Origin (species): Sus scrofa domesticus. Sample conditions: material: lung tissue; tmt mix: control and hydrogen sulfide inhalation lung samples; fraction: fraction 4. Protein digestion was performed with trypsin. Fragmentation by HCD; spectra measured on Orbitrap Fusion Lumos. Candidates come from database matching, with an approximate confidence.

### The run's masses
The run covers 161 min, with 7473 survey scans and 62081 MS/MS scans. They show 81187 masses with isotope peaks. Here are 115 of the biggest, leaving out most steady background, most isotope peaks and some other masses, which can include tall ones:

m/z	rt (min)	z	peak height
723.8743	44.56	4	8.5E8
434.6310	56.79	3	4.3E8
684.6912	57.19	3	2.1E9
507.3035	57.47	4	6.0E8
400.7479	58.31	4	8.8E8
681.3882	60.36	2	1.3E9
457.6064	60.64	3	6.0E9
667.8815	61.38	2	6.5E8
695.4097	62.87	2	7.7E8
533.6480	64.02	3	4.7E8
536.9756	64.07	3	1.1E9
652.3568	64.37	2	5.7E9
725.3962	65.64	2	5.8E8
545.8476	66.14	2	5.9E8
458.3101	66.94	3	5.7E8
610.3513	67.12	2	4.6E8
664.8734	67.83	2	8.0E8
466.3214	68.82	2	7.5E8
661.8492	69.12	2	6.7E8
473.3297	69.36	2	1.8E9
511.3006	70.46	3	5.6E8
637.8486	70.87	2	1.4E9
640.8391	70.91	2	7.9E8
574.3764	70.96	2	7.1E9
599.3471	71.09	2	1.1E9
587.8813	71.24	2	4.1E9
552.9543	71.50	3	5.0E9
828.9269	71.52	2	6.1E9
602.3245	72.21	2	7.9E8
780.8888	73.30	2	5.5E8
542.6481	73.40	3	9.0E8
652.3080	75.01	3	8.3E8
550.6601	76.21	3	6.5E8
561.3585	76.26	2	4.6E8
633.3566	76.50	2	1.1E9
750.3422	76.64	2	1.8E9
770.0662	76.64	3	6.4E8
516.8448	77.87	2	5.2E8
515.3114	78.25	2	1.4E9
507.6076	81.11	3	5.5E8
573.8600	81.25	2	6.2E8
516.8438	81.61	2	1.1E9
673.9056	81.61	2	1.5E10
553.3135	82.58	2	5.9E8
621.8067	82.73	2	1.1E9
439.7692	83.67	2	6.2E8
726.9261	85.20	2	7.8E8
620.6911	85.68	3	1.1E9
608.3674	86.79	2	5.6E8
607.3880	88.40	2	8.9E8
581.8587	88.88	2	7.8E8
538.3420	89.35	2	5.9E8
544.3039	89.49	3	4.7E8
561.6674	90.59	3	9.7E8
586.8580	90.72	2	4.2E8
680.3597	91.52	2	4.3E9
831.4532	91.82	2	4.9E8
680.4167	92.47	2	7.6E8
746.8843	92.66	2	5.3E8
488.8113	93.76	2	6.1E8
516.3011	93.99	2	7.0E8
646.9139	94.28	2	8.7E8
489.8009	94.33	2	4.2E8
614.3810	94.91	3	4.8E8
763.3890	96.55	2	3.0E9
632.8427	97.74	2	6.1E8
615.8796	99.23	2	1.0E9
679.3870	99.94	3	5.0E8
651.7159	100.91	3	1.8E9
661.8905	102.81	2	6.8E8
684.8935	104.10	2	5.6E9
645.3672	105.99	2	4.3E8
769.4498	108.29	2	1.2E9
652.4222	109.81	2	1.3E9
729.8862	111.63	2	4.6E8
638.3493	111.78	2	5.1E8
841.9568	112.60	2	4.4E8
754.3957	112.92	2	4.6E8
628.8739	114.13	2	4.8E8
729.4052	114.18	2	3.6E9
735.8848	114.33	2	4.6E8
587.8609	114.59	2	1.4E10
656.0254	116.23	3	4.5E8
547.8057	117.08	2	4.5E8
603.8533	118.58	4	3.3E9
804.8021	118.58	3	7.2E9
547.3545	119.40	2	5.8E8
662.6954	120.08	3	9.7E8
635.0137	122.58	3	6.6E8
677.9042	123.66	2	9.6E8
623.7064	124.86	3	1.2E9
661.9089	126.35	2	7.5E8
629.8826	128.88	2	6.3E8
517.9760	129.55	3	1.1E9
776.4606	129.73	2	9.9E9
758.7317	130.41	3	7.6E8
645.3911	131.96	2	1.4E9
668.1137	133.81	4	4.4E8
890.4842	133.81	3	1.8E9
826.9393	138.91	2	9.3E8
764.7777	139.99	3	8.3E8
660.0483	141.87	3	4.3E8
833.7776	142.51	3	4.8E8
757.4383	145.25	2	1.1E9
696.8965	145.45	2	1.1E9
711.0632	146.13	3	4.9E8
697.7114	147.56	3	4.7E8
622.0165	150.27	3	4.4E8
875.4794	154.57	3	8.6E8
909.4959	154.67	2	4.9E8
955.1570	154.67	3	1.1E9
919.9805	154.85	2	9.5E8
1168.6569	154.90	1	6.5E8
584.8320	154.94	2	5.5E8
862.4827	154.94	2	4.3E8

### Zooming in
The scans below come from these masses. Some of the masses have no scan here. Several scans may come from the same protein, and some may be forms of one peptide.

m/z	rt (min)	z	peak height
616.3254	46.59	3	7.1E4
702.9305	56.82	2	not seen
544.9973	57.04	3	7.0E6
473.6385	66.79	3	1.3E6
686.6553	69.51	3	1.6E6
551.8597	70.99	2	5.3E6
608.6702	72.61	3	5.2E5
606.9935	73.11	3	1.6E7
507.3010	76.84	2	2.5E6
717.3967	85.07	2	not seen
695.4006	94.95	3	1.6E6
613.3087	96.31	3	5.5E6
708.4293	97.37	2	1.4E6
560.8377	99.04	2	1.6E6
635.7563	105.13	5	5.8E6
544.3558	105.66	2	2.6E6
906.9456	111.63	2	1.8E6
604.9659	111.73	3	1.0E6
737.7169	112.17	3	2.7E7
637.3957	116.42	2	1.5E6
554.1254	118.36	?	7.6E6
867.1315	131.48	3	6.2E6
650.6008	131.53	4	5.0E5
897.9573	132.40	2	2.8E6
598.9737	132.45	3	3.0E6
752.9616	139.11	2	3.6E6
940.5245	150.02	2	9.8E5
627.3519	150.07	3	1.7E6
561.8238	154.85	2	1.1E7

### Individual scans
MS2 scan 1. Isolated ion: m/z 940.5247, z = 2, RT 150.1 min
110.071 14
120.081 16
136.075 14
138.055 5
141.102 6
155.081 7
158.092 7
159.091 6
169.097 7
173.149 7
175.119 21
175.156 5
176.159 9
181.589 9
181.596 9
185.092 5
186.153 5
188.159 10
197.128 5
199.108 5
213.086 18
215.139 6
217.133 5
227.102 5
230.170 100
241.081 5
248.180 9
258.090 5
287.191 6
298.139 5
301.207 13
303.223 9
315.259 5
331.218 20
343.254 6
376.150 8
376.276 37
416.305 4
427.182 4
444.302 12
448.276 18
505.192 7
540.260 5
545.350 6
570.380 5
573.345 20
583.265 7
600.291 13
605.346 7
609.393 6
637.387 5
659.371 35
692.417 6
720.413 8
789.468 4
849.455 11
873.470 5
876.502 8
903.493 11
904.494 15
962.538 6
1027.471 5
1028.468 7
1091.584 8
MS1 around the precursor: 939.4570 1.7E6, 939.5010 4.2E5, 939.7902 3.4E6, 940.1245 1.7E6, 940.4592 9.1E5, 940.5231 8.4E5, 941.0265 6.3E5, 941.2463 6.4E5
Matches:
* [TMT6plex]-TLEFELEALNDK[TMT6plex] | secure, 99%
Protein: Intersectin-1 (A0A8D1I9Z9)
Fragment assignments: 376.276: y1+, 605.346: y3+, 789.468: y5+, 331.218: b1+, 444.302: b2+, 573.345: b3+, 720.413: b4+, 849.455: b5+, 962.538: b6+, 1091.584: b7+, 303.223: a1+, 416.305: a2+, 545.350: a3+, 692.417: a4+, 120.081: Imm-F, 230.170: whole tag

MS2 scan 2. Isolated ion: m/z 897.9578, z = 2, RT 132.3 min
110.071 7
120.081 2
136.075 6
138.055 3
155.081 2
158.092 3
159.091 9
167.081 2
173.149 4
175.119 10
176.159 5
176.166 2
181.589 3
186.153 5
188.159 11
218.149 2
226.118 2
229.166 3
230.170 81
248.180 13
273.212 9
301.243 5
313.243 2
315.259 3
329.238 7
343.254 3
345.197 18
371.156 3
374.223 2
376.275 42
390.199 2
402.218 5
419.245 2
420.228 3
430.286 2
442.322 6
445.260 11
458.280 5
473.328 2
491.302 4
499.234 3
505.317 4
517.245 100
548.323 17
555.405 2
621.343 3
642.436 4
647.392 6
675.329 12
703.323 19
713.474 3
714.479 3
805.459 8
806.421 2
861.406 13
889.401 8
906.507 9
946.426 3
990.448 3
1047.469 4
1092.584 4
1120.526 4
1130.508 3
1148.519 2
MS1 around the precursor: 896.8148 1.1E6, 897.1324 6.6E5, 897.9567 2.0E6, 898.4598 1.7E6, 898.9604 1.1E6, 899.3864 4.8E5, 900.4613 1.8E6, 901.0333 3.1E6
Matches:
* [TMT6plex]-DGDWWTGTVGDK[TMT6plex] | secure, 99%
Protein: Intersectin-1 (A0A8D1I9Z9)
Fragment assignments: 376.275: y1+, 491.302: y2+, 548.323: y3+, 647.392: y4+, 805.459: y6+, 906.507: y7+, 1092.584: y8+, 345.197: b1+, 402.218: b2+, 517.245: b3+, 703.323: b4+, 889.401: b5+, 990.448: b6+, 1047.469: b7+, 1148.519: b8+, 499.234: b3-H2O+, 1130.508: b8-H2O+, 374.223: a2+, 675.329: a4+, 861.406: a5+, 1120.526: a8+, 159.091: Imm-W, 230.170: whole tag

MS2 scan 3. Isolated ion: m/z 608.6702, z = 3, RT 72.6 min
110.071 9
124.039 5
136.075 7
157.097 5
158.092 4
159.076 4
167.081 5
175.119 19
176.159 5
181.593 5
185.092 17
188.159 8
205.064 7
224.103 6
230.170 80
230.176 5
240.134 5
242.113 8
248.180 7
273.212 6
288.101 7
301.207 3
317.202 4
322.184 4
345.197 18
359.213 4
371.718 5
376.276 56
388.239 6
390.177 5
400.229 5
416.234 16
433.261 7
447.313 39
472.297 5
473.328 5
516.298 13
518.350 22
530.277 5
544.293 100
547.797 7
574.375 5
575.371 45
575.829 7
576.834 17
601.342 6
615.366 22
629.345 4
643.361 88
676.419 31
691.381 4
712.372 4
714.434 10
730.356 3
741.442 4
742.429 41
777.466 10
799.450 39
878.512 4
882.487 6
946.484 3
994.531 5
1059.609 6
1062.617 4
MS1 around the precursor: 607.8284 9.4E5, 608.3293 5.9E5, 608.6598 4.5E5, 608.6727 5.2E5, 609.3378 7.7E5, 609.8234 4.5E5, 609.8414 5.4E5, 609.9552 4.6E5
Matches:
* [TMT6plex]-DAQVVGM[Oxidation]TTTGAAK[TMT6plex] | secure, 99%
Protein: NFX1-type zinc finger-containing protein 1 (ZNFX1, A0A8D1ZKJ0)
Fragment assignments: 376.276: y1+, 447.313: y2+, 518.350: y3+, 575.371: y4+, 676.419: y5+, 777.466: y6+, 878.512: y7+, 345.197: b1+, 416.234: b2+, 544.293: b3+, 643.361: b4+, 742.429: b5+, 799.450: b6+, 946.484: b7+, 882.487: b7-CH4SO+, 317.202: a1+, 388.239: a2+, 516.298: a3+, 615.366: a4+, 714.434: a5+, 157.097: internal VG, 159.076: internal TG, 205.064: internal GM[Oxidation], 230.170: whole tag

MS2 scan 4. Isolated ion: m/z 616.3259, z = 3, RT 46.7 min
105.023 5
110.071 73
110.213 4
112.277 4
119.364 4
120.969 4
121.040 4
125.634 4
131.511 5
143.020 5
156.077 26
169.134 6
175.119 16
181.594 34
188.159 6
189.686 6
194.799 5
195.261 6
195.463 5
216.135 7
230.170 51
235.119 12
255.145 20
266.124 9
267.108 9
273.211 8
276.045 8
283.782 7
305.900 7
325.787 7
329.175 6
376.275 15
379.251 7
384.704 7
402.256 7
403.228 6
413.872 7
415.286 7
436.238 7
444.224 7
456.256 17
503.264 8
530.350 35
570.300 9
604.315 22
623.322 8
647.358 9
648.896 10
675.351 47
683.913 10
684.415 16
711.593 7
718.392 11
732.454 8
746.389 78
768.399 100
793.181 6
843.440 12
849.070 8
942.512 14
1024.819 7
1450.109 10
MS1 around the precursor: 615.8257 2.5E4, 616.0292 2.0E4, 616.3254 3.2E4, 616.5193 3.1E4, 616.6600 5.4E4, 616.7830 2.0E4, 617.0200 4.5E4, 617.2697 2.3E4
Matches:
* [TMT6plex]-GSETAAPVHPTNPSPR | secure, 99%
Protein: non-specific serine/threonine protein kinase (A0A480N5Z8)
Fragment assignments: 175.119: y1+, 456.256: y4+, 570.300: y5+, 768.399: y7+, 384.704: y7++, 503.264: b3+, 604.315: b4+, 675.351: b5+, 746.389: b6+, 843.440: b7+, 942.512: b8+, 255.145: y2-NH3+, 444.224: y8-H2O++, 647.358: a5+, 718.392: a6+, 235.119: internal HP, 110.071: Imm-H, 230.170: whole tag

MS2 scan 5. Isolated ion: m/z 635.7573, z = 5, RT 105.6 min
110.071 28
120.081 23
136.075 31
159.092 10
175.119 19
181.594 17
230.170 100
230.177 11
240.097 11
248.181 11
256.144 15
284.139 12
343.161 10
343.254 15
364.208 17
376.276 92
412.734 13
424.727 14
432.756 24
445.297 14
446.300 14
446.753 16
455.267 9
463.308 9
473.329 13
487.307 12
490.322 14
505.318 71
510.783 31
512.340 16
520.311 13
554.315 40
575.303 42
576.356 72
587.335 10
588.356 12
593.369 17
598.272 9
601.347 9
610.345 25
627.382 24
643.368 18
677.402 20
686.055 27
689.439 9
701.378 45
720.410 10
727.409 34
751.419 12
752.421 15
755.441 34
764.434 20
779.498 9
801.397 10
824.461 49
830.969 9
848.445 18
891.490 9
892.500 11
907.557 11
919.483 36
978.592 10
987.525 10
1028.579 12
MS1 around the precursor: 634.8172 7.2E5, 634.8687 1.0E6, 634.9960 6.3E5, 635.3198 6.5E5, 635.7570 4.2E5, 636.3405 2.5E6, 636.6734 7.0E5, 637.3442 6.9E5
Matches:
* [TMT6plex]-LFHQHQEPGK[TMT6plex]PAVQAPWSTAEK[TMT6plex] with an M+1 precursor | secure, 99%
Protein: Intersectin-1 (A0A8D1I9Z9)
Fragment assignments: 376.276: y1+, 505.318: y2+, 576.356: y3+, 677.402: y4+, 764.434: y5+, 343.254: b1+, 490.322: b2+, 627.382: b3+, 755.441: b4+, 892.500: b5+, 446.753: b5++, 510.783: b6++, 575.303: b7++, 830.969: b10++, 554.315: b10+++, 610.345: b12+++, 643.368: b13+++, 1028.579: b14++, 686.055: b14+++, 487.307: y2-H2O+, 256.144: internal PW-CO, 284.139: internal PW, 512.340: internal PGK[TMT6plex], 779.498: internal PGK[TMT6plex]PAV, 110.071: Imm-H, 120.081: Imm-F, 159.092: Imm-W, 230.170: whole tag

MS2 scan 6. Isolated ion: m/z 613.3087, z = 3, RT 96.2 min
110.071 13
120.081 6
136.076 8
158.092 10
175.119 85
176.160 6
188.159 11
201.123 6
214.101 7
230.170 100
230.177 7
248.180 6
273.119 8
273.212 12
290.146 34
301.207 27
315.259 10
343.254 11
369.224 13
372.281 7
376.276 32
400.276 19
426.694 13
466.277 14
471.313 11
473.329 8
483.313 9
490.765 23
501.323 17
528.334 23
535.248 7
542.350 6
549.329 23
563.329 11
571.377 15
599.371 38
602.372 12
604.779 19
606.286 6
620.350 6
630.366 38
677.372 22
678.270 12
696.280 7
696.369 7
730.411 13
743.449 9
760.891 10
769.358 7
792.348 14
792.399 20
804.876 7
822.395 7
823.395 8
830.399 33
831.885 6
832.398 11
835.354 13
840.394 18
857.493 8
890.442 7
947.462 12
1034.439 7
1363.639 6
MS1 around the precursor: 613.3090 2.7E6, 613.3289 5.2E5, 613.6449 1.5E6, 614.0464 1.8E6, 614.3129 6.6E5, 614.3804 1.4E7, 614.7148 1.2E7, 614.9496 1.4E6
Matches:
* [TMT6plex]-AVTELNEPLSNEDR, carrying a sodium ion in place of a proton (+21.982 Da) at an undetermined site | probable, 90%
Protein: Tyrosine 3-monooxygenase/tryptophan 5-monooxygenase activation protein eta (YWHAH, A0A4X1V4V6)
Fragment assignments: 175.119: y1+, 290.146: y2+, 830.399: y7+, 604.779: y10++, 769.358: y13++, 301.207: b1+, 400.276: b2+, 501.323: b3+, 630.366: b4+, 743.449: b5+, 857.493: b6+, 158.092: y1-NH3+, 273.119: y2-NH3+, 483.313: b3-H2O+, 273.212: a1+, 372.281: a2+, 473.329: a3+, 602.372: a4+, 230.170: whole tag

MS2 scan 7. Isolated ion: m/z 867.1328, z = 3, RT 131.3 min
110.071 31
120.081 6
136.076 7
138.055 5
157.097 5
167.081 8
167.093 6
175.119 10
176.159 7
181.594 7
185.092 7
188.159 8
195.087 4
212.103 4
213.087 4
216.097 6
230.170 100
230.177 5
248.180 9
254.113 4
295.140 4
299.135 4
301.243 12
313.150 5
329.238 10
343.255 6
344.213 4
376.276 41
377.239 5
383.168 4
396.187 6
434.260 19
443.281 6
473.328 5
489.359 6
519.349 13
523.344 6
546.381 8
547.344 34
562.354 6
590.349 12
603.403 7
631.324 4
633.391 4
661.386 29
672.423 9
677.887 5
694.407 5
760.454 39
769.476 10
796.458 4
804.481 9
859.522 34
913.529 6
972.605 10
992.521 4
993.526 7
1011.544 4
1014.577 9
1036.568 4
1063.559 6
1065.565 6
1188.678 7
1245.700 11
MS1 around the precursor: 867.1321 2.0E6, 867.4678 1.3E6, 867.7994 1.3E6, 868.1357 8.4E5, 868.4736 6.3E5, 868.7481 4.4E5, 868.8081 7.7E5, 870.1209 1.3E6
Matches:
* [TMT6plex]-FGIPSSSSAPSQTLTNTGNFK[TMT6plex] | probable, 90%
Protein: Nuclear pore complex protein Nup153 (NUP153, A0A8D1RD23)
Fragment assignments: 376.276: y1+, 523.344: y2+, 694.407: y4+, 377.239: b1+, 434.260: b2+, 547.344: b3+, 992.521: b8+, 1063.559: b9+, 993.526: y7-NH3+, 519.349: a3+, 295.140: internal PSQ-H2O, 313.150: internal PSQ, 120.081: Imm-F, 230.170: whole tag

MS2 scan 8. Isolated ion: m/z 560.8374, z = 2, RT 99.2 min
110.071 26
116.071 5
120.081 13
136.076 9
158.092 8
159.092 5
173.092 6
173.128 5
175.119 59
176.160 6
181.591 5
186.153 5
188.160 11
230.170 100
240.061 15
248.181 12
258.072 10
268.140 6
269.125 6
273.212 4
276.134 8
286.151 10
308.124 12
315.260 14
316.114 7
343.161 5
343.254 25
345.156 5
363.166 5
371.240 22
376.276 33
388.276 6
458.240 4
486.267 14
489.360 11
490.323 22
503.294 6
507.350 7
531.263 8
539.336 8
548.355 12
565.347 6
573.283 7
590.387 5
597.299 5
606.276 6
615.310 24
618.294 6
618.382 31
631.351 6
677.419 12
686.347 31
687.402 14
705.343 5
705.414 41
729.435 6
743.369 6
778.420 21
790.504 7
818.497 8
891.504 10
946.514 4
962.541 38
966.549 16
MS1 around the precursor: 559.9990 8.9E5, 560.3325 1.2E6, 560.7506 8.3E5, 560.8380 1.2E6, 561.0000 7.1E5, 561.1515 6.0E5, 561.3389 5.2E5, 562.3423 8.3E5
Matches:
* [TMT6plex]-LFQSIQR | secure, 99%
Protein: FRY-like (FRYL, A0A0B8RTP1)
Fragment assignments: 175.119: y1+, 503.294: y4+, 631.351: y5+, 778.420: y6+, 343.254: b1+, 490.323: b2+, 618.382: b3+, 705.414: b4+, 818.497: b5+, 158.092: y1-NH3+, 286.151: y2-NH3+, 486.267: y4-NH3+, 687.402: b4-H2O+, 315.260: a1+, 590.387: a3+, 677.419: a4+, 790.504: a5+, 345.156: internal FQS-H2O, 363.166: internal FQS, 120.081: Imm-F, 230.170: whole tag

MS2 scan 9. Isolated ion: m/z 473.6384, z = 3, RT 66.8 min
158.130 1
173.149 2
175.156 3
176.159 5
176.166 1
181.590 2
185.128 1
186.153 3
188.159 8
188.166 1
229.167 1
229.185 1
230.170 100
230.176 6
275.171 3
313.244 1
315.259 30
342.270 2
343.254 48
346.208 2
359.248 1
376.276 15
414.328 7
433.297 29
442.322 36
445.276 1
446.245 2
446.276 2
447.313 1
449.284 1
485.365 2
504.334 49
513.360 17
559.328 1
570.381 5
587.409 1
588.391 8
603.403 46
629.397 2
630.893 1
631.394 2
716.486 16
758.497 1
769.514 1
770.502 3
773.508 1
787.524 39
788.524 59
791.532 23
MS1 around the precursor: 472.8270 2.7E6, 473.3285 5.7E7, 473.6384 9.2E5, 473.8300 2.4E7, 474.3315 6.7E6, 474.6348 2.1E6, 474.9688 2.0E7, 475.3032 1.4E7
Matches: unassigned

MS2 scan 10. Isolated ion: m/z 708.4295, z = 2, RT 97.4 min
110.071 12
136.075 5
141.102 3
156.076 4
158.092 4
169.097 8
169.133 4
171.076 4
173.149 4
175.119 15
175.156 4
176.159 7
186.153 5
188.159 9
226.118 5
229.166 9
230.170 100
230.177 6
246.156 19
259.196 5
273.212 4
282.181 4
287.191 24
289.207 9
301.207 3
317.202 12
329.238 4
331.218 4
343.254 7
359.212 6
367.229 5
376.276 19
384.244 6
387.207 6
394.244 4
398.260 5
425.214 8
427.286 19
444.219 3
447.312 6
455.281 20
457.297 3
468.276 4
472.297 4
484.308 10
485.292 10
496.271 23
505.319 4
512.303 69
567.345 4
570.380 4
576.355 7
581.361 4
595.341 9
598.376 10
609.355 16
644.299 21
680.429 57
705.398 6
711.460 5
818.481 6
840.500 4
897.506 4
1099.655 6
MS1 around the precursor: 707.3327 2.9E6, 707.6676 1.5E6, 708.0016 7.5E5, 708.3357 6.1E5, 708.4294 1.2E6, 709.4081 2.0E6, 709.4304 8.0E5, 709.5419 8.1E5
Matches:
* [TMT6plex]-SPAILEAEK[TMT6plex] | probable, 90%
Protein: Activator of Hsp90 ATPase AHSA1-like N-terminal domain-containing protein (A0A8D2BK27)
Fragment assignments: 376.276: y1+, 505.319: y2+, 576.355: y3+, 705.398: y4+, 818.481: y5+, 1099.655: y8+, 317.202: b1+, 485.292: b3+, 598.376: b4+, 711.460: b5+, 840.500: b6+, 289.207: a1+, 457.297: a3+, 570.380: a4+, 230.170: whole tag

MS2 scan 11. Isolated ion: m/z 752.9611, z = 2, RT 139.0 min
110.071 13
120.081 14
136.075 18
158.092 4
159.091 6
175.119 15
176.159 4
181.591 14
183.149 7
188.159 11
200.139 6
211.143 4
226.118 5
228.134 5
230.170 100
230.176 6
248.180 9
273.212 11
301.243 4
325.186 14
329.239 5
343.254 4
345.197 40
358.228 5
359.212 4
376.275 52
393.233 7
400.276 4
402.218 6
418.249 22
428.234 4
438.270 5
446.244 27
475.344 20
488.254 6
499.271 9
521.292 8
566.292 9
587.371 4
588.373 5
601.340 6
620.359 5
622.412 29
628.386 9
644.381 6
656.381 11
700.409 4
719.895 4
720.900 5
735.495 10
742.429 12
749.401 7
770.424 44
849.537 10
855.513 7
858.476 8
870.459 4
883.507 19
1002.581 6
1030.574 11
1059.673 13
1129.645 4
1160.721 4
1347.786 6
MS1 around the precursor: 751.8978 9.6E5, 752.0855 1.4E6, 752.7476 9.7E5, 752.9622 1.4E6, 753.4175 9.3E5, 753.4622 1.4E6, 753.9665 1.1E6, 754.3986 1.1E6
Matches:
* [TMT6plex]-DTPLNIFVK[TMT6plex] | secure, 99%
Protein: FRY-like (FRYL, A0A0B8RTP1)
Fragment assignments: 376.275: y1+, 475.344: y2+, 622.412: y3+, 735.495: y4+, 849.537: y5+, 1059.673: y7+, 1160.721: y8+, 345.197: b1+, 446.244: b2+, 656.381: b4+, 770.424: b5+, 883.507: b6+, 1030.574: b7+, 1129.645: b8+, 428.234: b2-H2O+, 418.249: a2+, 628.386: a4+, 742.429: a5+, 855.513: a6+, 1002.581: a7+, 183.149: internal PL-CO, 200.139: internal LN-CO, 211.143: internal PL, 228.134: internal LN, 325.186: internal PLN, 438.270: internal PLNI, 120.081: Imm-F, 230.170: whole tag

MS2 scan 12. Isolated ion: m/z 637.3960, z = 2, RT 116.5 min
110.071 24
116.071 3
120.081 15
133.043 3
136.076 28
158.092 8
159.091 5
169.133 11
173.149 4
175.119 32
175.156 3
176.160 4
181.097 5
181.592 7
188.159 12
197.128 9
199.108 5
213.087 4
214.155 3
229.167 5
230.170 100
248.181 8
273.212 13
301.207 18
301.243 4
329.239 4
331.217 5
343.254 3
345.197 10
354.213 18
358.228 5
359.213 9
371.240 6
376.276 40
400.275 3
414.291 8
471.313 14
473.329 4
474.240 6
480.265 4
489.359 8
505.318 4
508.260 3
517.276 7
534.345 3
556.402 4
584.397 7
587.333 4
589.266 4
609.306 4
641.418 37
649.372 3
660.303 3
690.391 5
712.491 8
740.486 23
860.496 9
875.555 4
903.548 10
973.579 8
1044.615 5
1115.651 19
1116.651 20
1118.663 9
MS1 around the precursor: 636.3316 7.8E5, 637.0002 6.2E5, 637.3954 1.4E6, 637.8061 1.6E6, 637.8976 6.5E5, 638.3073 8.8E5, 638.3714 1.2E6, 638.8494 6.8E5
Matches:
* [TMT6plex]-ALGIGVYPVR | secure, 99%
Protein: DDHD domain-containing protein (A0A8D1S1J1)
Fragment assignments: 175.119: y1+, 371.240: y3+, 690.391: y6+, 860.496: y8+, 973.579: y9+, 301.207: b1+, 414.291: b2+, 471.313: b3+, 584.397: b4+, 641.418: b5+, 740.486: b6+, 903.548: b7+, 158.092: y1-NH3+, 354.213: y3-NH3+, 517.276: y4-NH3+, 273.212: a1+, 556.402: a4+, 712.491: a6+, 875.555: a7+, 136.076: Imm-Y, 230.170: whole tag

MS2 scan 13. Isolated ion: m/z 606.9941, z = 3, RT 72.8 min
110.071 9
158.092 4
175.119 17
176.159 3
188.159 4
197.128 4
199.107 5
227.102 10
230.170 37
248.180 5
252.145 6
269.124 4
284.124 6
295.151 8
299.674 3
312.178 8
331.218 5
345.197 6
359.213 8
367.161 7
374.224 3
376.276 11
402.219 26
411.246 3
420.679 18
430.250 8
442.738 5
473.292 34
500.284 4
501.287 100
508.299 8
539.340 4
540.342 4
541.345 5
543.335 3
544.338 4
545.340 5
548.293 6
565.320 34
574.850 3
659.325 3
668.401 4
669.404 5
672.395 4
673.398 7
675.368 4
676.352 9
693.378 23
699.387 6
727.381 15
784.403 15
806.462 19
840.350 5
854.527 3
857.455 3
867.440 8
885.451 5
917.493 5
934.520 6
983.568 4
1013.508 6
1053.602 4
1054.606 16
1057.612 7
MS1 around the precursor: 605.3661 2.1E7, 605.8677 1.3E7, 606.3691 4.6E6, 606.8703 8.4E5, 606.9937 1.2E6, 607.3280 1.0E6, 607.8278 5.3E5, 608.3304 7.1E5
Matches:
* [TMT6plex]-DGVPEGTQLQGPVHR | secure, 99%
Protein: CSD domain-containing protein (A0A8D0PZN8)
Fragment assignments: 175.119: y1+, 312.178: y2+, 411.246: y3+, 508.299: y4+, 565.320: y5+, 693.378: y6+, 806.462: y7+, 934.520: y8+, 345.197: b1+, 402.219: b2+, 501.287: b3+, 727.381: b5+, 784.403: b6+, 885.451: b7+, 1013.508: b8+, 158.092: y1-NH3+, 295.151: y2-NH3+, 548.293: y5-NH3+, 676.352: y6-NH3+, 917.493: y8-NH3+, 867.440: b7-H2O+, 374.224: a2+, 473.292: a3+, 699.387: a5+, 857.455: a7+, 197.128: internal VP, 199.107: internal PE-CO, 227.102: internal PE, 284.124: internal PEG, 110.071: Imm-H, 230.170: whole tag

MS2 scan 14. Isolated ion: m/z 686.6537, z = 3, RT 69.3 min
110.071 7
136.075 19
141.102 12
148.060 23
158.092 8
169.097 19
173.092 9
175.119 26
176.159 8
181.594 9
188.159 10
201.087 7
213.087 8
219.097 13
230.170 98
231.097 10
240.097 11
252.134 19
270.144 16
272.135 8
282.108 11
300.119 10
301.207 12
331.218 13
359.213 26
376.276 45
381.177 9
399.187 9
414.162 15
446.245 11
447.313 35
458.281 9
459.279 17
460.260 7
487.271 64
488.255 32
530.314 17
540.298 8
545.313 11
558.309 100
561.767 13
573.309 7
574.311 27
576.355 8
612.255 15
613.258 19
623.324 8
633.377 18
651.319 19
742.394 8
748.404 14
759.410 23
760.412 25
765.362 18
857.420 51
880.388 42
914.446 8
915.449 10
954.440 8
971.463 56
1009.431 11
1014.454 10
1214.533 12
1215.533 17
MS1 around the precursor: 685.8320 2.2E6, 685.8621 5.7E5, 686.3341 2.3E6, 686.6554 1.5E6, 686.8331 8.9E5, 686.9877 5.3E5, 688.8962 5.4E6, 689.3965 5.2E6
Matches:
* [TMT6plex]-AGEAPSDNPAPATEQSSAE | probable, 90%
Protein: CSD domain-containing protein (A0A8D0PZN8)
Fragment assignments: 148.060: y1+, 219.097: y2+, 301.207: b1+, 487.271: b3+, 558.309: b4+, 742.394: b6+, 857.420: b7+, 971.463: b8+, 201.087: y2-H2O+, 540.298: b4-H2O+, 954.440: b8-NH3+, 459.279: a3+, 530.314: a4+, 252.134: internal PAT-H2O, 270.144: internal PAT, 282.108: internal PSD-H2O, 300.119: internal PSD, 399.187: internal PATE, 414.162: internal PSDN, 230.170: whole tag

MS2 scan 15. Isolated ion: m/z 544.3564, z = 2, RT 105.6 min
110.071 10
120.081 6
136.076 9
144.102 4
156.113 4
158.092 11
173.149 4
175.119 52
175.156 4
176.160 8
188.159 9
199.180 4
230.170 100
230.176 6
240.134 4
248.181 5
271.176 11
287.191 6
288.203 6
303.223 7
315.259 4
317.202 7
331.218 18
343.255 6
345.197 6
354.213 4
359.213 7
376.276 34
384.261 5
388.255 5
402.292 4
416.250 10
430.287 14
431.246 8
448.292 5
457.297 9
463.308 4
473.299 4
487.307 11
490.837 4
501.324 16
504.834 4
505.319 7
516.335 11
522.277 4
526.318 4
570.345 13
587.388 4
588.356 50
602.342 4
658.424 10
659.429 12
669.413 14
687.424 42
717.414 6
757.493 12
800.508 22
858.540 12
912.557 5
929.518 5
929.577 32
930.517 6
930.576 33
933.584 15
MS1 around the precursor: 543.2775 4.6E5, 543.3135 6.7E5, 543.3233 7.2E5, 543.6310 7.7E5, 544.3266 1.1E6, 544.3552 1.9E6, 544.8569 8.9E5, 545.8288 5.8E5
Matches:
* [TMT6plex]-TVASVLLR | secure, 99%
Protein: FRY-like (FRYL, A0A0B8RTP1)
Fragment assignments: 175.119: y1+, 288.203: y2+, 587.388: y5+, 658.424: y6+, 757.493: y7+, 331.218: b1+, 430.287: b2+, 501.324: b3+, 588.356: b4+, 687.424: b5+, 800.508: b6+, 158.092: y1-NH3+, 271.176: y2-NH3+, 384.261: y3-NH3+, 570.345: b4-H2O+, 669.413: b5-H2O+, 303.223: a1+, 402.292: a2+, 659.429: a5+, 230.170: whole tag

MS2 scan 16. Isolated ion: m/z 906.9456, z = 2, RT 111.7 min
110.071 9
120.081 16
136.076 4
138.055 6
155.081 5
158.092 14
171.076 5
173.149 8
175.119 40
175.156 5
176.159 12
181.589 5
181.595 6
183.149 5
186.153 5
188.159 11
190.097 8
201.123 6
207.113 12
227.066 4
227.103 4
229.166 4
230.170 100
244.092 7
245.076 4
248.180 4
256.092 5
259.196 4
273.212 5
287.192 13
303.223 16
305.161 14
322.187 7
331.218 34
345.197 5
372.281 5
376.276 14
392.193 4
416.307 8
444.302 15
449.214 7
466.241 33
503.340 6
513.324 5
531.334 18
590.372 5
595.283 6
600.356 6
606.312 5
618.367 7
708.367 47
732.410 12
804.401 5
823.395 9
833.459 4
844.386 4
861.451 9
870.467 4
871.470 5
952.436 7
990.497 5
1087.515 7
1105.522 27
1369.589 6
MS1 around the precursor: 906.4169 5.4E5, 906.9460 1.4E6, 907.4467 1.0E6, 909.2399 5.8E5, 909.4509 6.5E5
Matches:
* [TMT6plex]-TLSSNEEDLEGSFR | secure, 99%
Protein: SAM domain-containing protein (A0A8D1SSX0)
Fragment assignments: 175.119: y1+, 322.187: y2+, 466.241: y4+, 595.283: y5+, 708.367: y6+, 823.395: y7+, 952.436: y8+, 1369.589: y12+, 331.218: b1+, 444.302: b2+, 531.334: b3+, 618.367: b4+, 732.410: b5+, 861.451: b6+, 990.497: b7+, 1105.522: b8+, 158.092: y1-NH3+, 305.161: y2-NH3+, 392.193: y3-NH3+, 449.214: y4-NH3+, 513.324: b3-H2O+, 600.356: b4-H2O+, 1087.515: b8-H2O+, 303.223: a1+, 416.307: a2+, 503.340: a3+, 590.372: a4+, 833.459: a6+, 201.123: internal LS, 227.066: internal ED-H2O, 244.092: internal NE, 245.076: internal ED, 120.081: Imm-F, 230.170: whole tag

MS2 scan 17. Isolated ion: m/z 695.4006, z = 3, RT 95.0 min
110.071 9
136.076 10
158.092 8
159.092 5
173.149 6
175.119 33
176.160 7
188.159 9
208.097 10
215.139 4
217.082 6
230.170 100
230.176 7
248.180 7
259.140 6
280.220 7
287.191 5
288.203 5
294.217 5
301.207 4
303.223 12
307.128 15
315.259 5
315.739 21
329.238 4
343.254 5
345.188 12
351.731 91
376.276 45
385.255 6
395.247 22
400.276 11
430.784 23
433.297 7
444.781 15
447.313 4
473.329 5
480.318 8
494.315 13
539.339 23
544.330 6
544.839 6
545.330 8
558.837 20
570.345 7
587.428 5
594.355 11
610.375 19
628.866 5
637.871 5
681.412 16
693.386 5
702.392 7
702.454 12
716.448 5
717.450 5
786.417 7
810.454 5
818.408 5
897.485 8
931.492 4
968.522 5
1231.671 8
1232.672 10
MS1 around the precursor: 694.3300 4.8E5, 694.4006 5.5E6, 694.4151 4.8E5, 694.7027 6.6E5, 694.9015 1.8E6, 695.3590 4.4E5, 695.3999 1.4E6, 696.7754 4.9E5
Matches:
* [TMT6plex]-K[TMT6plex]N[Deamidated]SVVEASEAAYK[TMT6plex] | secure, 99%
Protein: Tyrosine 3-monooxygenase/tryptophan 5-monooxygenase activation protein eta (YWHAH, A0A4X1V4V6)
Fragment assignments: 376.276: y1+, 539.339: y2+, 610.375: y3+, 681.412: y4+, 810.454: y5+, 897.485: y6+, 968.522: y7+, 587.428: b1+, 294.217: b1++, 702.454: b2+, 351.731: b2++, 395.247: b3++, 444.781: b4++, 494.315: b5++, 558.837: b6++, 594.355: b7++, 637.871: b8++, 702.392: b9++, 628.866: b8-H2O++, 693.386: b9-H2O++, 217.082: internal SE, 136.076: Imm-Y, 230.170: whole tag

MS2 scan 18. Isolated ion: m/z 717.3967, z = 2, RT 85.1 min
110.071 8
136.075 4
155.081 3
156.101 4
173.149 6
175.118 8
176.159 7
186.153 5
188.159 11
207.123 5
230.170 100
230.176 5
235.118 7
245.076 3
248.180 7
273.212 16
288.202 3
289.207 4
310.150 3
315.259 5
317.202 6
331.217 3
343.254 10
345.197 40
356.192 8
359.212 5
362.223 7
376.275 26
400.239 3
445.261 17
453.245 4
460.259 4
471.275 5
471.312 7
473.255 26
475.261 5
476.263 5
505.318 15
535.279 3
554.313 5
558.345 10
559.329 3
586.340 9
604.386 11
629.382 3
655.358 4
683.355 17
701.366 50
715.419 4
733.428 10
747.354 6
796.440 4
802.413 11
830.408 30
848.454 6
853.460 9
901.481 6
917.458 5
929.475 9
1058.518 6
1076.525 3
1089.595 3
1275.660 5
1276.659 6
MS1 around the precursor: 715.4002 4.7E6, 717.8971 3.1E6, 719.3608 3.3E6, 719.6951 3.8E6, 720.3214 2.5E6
Matches:
* [TMT6plex]-DQLDEVEK[TMT6plex] | secure, 99%
Protein: Intersectin-1 (A0A8D1I9Z9)
Fragment assignments: 376.275: y1+, 505.318: y2+, 604.386: y3+, 733.428: y4+, 848.454: y5+, 1089.595: y7+, 345.197: b1+, 473.255: b2+, 586.340: b3+, 701.366: b4+, 830.408: b5+, 929.475: b6+, 1058.518: b7+, 715.419: y4-H2O+, 683.355: b4-H2O+, 317.202: a1+, 445.261: a2+, 558.345: a3+, 802.413: a5+, 901.481: a6+, 245.076: internal DE, 230.170: whole tag

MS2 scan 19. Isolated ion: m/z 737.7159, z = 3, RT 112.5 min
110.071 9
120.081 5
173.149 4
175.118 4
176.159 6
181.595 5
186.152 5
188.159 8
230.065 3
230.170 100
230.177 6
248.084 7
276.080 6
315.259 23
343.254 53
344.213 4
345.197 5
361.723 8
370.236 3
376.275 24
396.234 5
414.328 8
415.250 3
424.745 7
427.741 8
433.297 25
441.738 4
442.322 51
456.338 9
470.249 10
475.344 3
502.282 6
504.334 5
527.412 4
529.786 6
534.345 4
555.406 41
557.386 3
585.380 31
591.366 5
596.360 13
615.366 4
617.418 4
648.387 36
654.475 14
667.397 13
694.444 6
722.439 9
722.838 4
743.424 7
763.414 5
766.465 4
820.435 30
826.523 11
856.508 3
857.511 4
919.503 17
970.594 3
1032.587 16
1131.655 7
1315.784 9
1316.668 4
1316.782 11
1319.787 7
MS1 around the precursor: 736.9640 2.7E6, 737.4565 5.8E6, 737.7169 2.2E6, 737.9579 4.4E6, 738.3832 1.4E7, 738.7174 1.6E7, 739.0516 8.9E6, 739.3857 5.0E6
Matches: not identified
Several fragments fit a peptide of similar m/z: [TMT6plex]-NASLQLLQK[TMT6plex] (2+), giving 376.275: y1+, 415.250: b2+, 502.282: b3+, 504.334: y2+, 615.366: b4+, 617.418: y3+, 743.424: b5+, 856.508: b6+

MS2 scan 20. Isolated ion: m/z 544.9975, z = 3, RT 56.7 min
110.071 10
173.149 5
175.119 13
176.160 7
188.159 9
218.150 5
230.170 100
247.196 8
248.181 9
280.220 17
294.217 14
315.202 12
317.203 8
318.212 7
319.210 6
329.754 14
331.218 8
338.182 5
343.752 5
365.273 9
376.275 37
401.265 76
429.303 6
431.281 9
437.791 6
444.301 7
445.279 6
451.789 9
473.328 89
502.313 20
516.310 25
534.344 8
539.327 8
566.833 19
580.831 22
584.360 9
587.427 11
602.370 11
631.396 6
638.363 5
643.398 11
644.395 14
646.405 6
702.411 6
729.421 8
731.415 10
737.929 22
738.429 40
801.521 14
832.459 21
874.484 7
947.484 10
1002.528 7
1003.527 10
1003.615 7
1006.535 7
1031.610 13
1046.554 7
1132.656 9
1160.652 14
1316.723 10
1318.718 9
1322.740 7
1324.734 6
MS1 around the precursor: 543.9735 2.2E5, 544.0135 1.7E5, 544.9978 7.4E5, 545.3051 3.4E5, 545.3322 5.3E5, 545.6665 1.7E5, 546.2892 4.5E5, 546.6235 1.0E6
Matches:
* [TMT6plex]-K[TMT6plex]VDTEEPK[TMT6plex] | secure, 99%
Protein: Nuclear pore complex protein Nup153 (NUP153, A0A8D1RD23)
Fragment assignments: 376.275: y1+, 473.328: y2+, 602.370: y3+, 731.415: y4+, 832.459: y5+, 947.484: y6+, 1046.554: y7+, 587.427: b1+, 294.217: b1++, 343.752: b2++, 801.521: b3+, 401.265: b3++, 451.789: b4++, 1031.610: b5+, 516.310: b5++, 1160.652: b6+, 580.831: b6++, 584.360: y3-H2O+, 1003.615: a5+, 1132.656: a6+, 230.170: whole tag

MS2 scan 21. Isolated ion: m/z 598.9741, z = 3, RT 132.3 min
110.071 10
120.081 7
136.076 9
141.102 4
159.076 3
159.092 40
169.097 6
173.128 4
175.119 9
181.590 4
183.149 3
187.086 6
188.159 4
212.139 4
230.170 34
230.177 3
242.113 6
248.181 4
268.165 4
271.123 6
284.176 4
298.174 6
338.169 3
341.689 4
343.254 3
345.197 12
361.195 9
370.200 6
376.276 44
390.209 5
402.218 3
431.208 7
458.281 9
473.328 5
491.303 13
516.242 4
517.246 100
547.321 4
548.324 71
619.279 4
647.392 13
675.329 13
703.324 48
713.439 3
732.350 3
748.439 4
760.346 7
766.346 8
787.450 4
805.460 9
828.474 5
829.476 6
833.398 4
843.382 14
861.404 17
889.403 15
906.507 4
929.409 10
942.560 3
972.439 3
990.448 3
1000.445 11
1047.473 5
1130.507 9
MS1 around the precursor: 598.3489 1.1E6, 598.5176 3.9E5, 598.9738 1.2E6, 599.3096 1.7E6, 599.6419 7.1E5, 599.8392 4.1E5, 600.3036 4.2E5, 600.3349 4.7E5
Same neutral mass as scan 2, at another charge and at about the same time. The peaks in common include that scan's b6+, b7+, y1+, y2+, y3+, y4+, y6+ and y7+.
Matches:
* [TMT6plex]-DGDWWTGTVGDK[TMT6plex] | secure, 99%
Protein: Intersectin-1 (A0A8D1I9Z9)
Fragment assignments: 376.276: y1+, 491.303: y2+, 548.324: y3+, 647.392: y4+, 748.439: y5+, 805.460: y6+, 906.507: y7+, 345.197: b1+, 402.218: b2+, 517.246: b3+, 703.324: b4+, 889.403: b5+, 990.448: b6+, 1047.473: b7+, 787.450: y6-H2O+, 972.439: b6-H2O+, 1130.507: b8-H2O+, 675.329: a4+, 861.404: a5+, 159.076: internal TG, 159.092: Imm-W, 230.170: whole tag

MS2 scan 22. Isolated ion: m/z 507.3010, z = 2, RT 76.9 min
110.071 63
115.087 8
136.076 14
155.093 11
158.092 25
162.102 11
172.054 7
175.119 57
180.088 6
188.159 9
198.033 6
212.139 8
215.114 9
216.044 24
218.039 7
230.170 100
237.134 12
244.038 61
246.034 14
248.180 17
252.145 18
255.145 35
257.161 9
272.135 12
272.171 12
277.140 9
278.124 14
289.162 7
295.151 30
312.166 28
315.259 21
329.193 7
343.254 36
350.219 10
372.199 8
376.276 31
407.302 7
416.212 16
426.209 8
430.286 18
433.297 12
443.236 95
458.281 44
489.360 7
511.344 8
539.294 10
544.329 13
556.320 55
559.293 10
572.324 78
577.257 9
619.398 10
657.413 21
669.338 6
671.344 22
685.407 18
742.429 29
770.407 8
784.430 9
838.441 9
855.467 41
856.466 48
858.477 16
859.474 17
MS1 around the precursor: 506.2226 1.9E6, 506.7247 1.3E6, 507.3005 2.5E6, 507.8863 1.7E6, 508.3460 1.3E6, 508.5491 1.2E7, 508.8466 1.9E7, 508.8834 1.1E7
Matches:
* [TMT6plex]-LDNLGPR | secure, 99%
Protein: NFX1-type zinc finger-containing protein 1 (ZNFX1, A0A8D1ZKJ0)
Fragment assignments: 175.119: y1+, 272.171: y2+, 329.193: y3+, 556.320: y5+, 671.344: y6+, 343.254: b1+, 458.281: b2+, 572.324: b3+, 685.407: b4+, 742.429: b5+, 158.092: y1-NH3+, 255.145: y2-NH3+, 312.166: y3-NH3+, 539.294: y5-NH3+, 315.259: a1+, 430.286: a2+, 544.329: a3+, 657.413: a4+, 230.170: whole tag

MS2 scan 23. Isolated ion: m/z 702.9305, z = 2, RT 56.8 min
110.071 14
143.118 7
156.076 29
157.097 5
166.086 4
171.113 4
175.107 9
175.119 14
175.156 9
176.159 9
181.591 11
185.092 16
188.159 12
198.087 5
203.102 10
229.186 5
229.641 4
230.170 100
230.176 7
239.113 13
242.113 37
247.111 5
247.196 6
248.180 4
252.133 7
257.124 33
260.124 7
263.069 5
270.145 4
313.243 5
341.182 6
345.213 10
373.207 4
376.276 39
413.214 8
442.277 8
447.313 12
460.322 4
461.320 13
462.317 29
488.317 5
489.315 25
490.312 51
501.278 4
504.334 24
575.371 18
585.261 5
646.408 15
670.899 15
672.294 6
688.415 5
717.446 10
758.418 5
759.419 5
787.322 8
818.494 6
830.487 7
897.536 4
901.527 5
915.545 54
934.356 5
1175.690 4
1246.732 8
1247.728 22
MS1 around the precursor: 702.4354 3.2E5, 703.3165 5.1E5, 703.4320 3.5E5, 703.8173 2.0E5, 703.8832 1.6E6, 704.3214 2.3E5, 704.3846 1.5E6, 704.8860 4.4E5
Matches: none found

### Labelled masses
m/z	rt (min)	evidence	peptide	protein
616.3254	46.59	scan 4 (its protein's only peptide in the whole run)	[TMT6plex]-GSETAAPVHPTNPSPR	non-specific serine/threonine protein kinase (A0A480N5Z8) (rests on one peptide)
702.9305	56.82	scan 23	no label	-
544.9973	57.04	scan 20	[TMT6plex]-K[TMT6plex]VDTEEPK[TMT6plex]	NUP153
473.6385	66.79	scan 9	no label	-
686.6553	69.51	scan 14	[TMT6plex]-AGEAPSDNPAPATEQSSAE	CSD domain-containing protein (A0A8D0PZN8)
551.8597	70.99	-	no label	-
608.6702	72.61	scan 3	[TMT6plex]-DAQVVGM[Oxidation]TTTGAAK[TMT6plex]	ZNFX1
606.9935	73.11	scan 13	[TMT6plex]-DGVPEGTQLQGPVHR	CSD domain-containing protein (A0A8D0PZN8)
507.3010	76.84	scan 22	[TMT6plex]-LDNLGPR	ZNFX1
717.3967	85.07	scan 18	[TMT6plex]-DQLDEVEK[TMT6plex]	Intersectin-1 (A0A8D1I9Z9)
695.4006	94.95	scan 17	[TMT6plex]-K[TMT6plex]N[Deamidated]SVVEASEAAYK[TMT6plex]	YWHAH
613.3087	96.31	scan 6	[TMT6plex]-AVTELNEPLSNEDR + a sodium ion in place of a proton (+21.982 Da) (site open)	YWHAH
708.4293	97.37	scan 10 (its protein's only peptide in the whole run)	[TMT6plex]-SPAILEAEK[TMT6plex]	Activator of Hsp90 ATPase AHSA1-like N-terminal domain-containing protein (A0A8D2BK27) (rests on one peptide)
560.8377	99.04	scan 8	[TMT6plex]-LFQSIQR	FRYL
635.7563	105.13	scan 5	[TMT6plex]-LFHQHQEPGK[TMT6plex]PAVQAPWSTAEK[TMT6plex] with an M+1 precursor	Intersectin-1 (A0A8D1I9Z9)
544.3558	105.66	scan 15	[TMT6plex]-TVASVLLR	FRYL
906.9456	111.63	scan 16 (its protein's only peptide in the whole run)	[TMT6plex]-TLSSNEEDLEGSFR	SAM domain-containing protein (A0A8D1SSX0) (rests on one peptide)
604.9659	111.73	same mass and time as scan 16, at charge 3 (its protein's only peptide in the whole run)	[TMT6plex]-TLSSNEEDLEGSFR	SAM domain-containing protein (A0A8D1SSX0) (rests on one peptide)
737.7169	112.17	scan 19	no label	-
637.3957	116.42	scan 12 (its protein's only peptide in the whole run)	[TMT6plex]-ALGIGVYPVR	DDHD domain-containing protein (A0A8D1S1J1) (rests on one peptide)
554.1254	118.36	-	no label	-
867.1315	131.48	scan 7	[TMT6plex]-FGIPSSSSAPSQTLTNTGNFK[TMT6plex]	NUP153
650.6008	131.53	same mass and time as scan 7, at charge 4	[TMT6plex]-FGIPSSSSAPSQTLTNTGNFK[TMT6plex]	NUP153
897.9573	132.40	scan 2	[TMT6plex]-DGDWWTGTVGDK[TMT6plex]	Intersectin-1 (A0A8D1I9Z9)
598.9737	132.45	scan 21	[TMT6plex]-DGDWWTGTVGDK[TMT6plex]	Intersectin-1 (A0A8D1I9Z9)
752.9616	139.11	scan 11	[TMT6plex]-DTPLNIFVK[TMT6plex]	FRYL
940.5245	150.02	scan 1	[TMT6plex]-TLEFELEALNDK[TMT6plex]	Intersectin-1 (A0A8D1I9Z9)
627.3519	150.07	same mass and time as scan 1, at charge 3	[TMT6plex]-TLEFELEALNDK[TMT6plex]	Intersectin-1 (A0A8D1I9Z9)
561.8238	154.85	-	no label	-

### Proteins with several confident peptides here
- Scans 1, 2, 5, 18 and 21: 4 peptides of Intersectin-1 (A0A8D1I9Z9). These scans cover residues 477-488, 584-591, 708-729 and 1035-1046 of its 1721 residues.
- Scans 3 and 22: 2 peptides of NFX1-type zinc finger-containing protein 1 (ZNFX1, A0A8D1ZKJ0). These scans cover residues 879-885 and 987-1000 of its 1926 residues.
- Scans 6 and 17: 2 peptides of Tyrosine 3-monooxygenase/tryptophan 5-monooxygenase activation protein eta (YWHAH, A0A4X1V4V6). These scans cover residues 29-42 and 143-155 of its 246 residues.
- Scans 7 and 20: 2 peptides of Nuclear pore complex protein Nup153 (NUP153, A0A8D1RD23). These scans cover residues 903-923 and 1120-1127 of its 1474 residues.
- Scans 8, 11 and 15: 3 peptides of FRY-like (FRYL, A0A0B8RTP1). These scans cover residues 401-409, 1662-1669 and 2714-2720 of its 3008 residues.
- Scans 13 and 14: 2 peptides of CSD domain-containing protein (A0A8D0PZN8). These scans cover residues 253-267 and 338-356 of its 356 residues.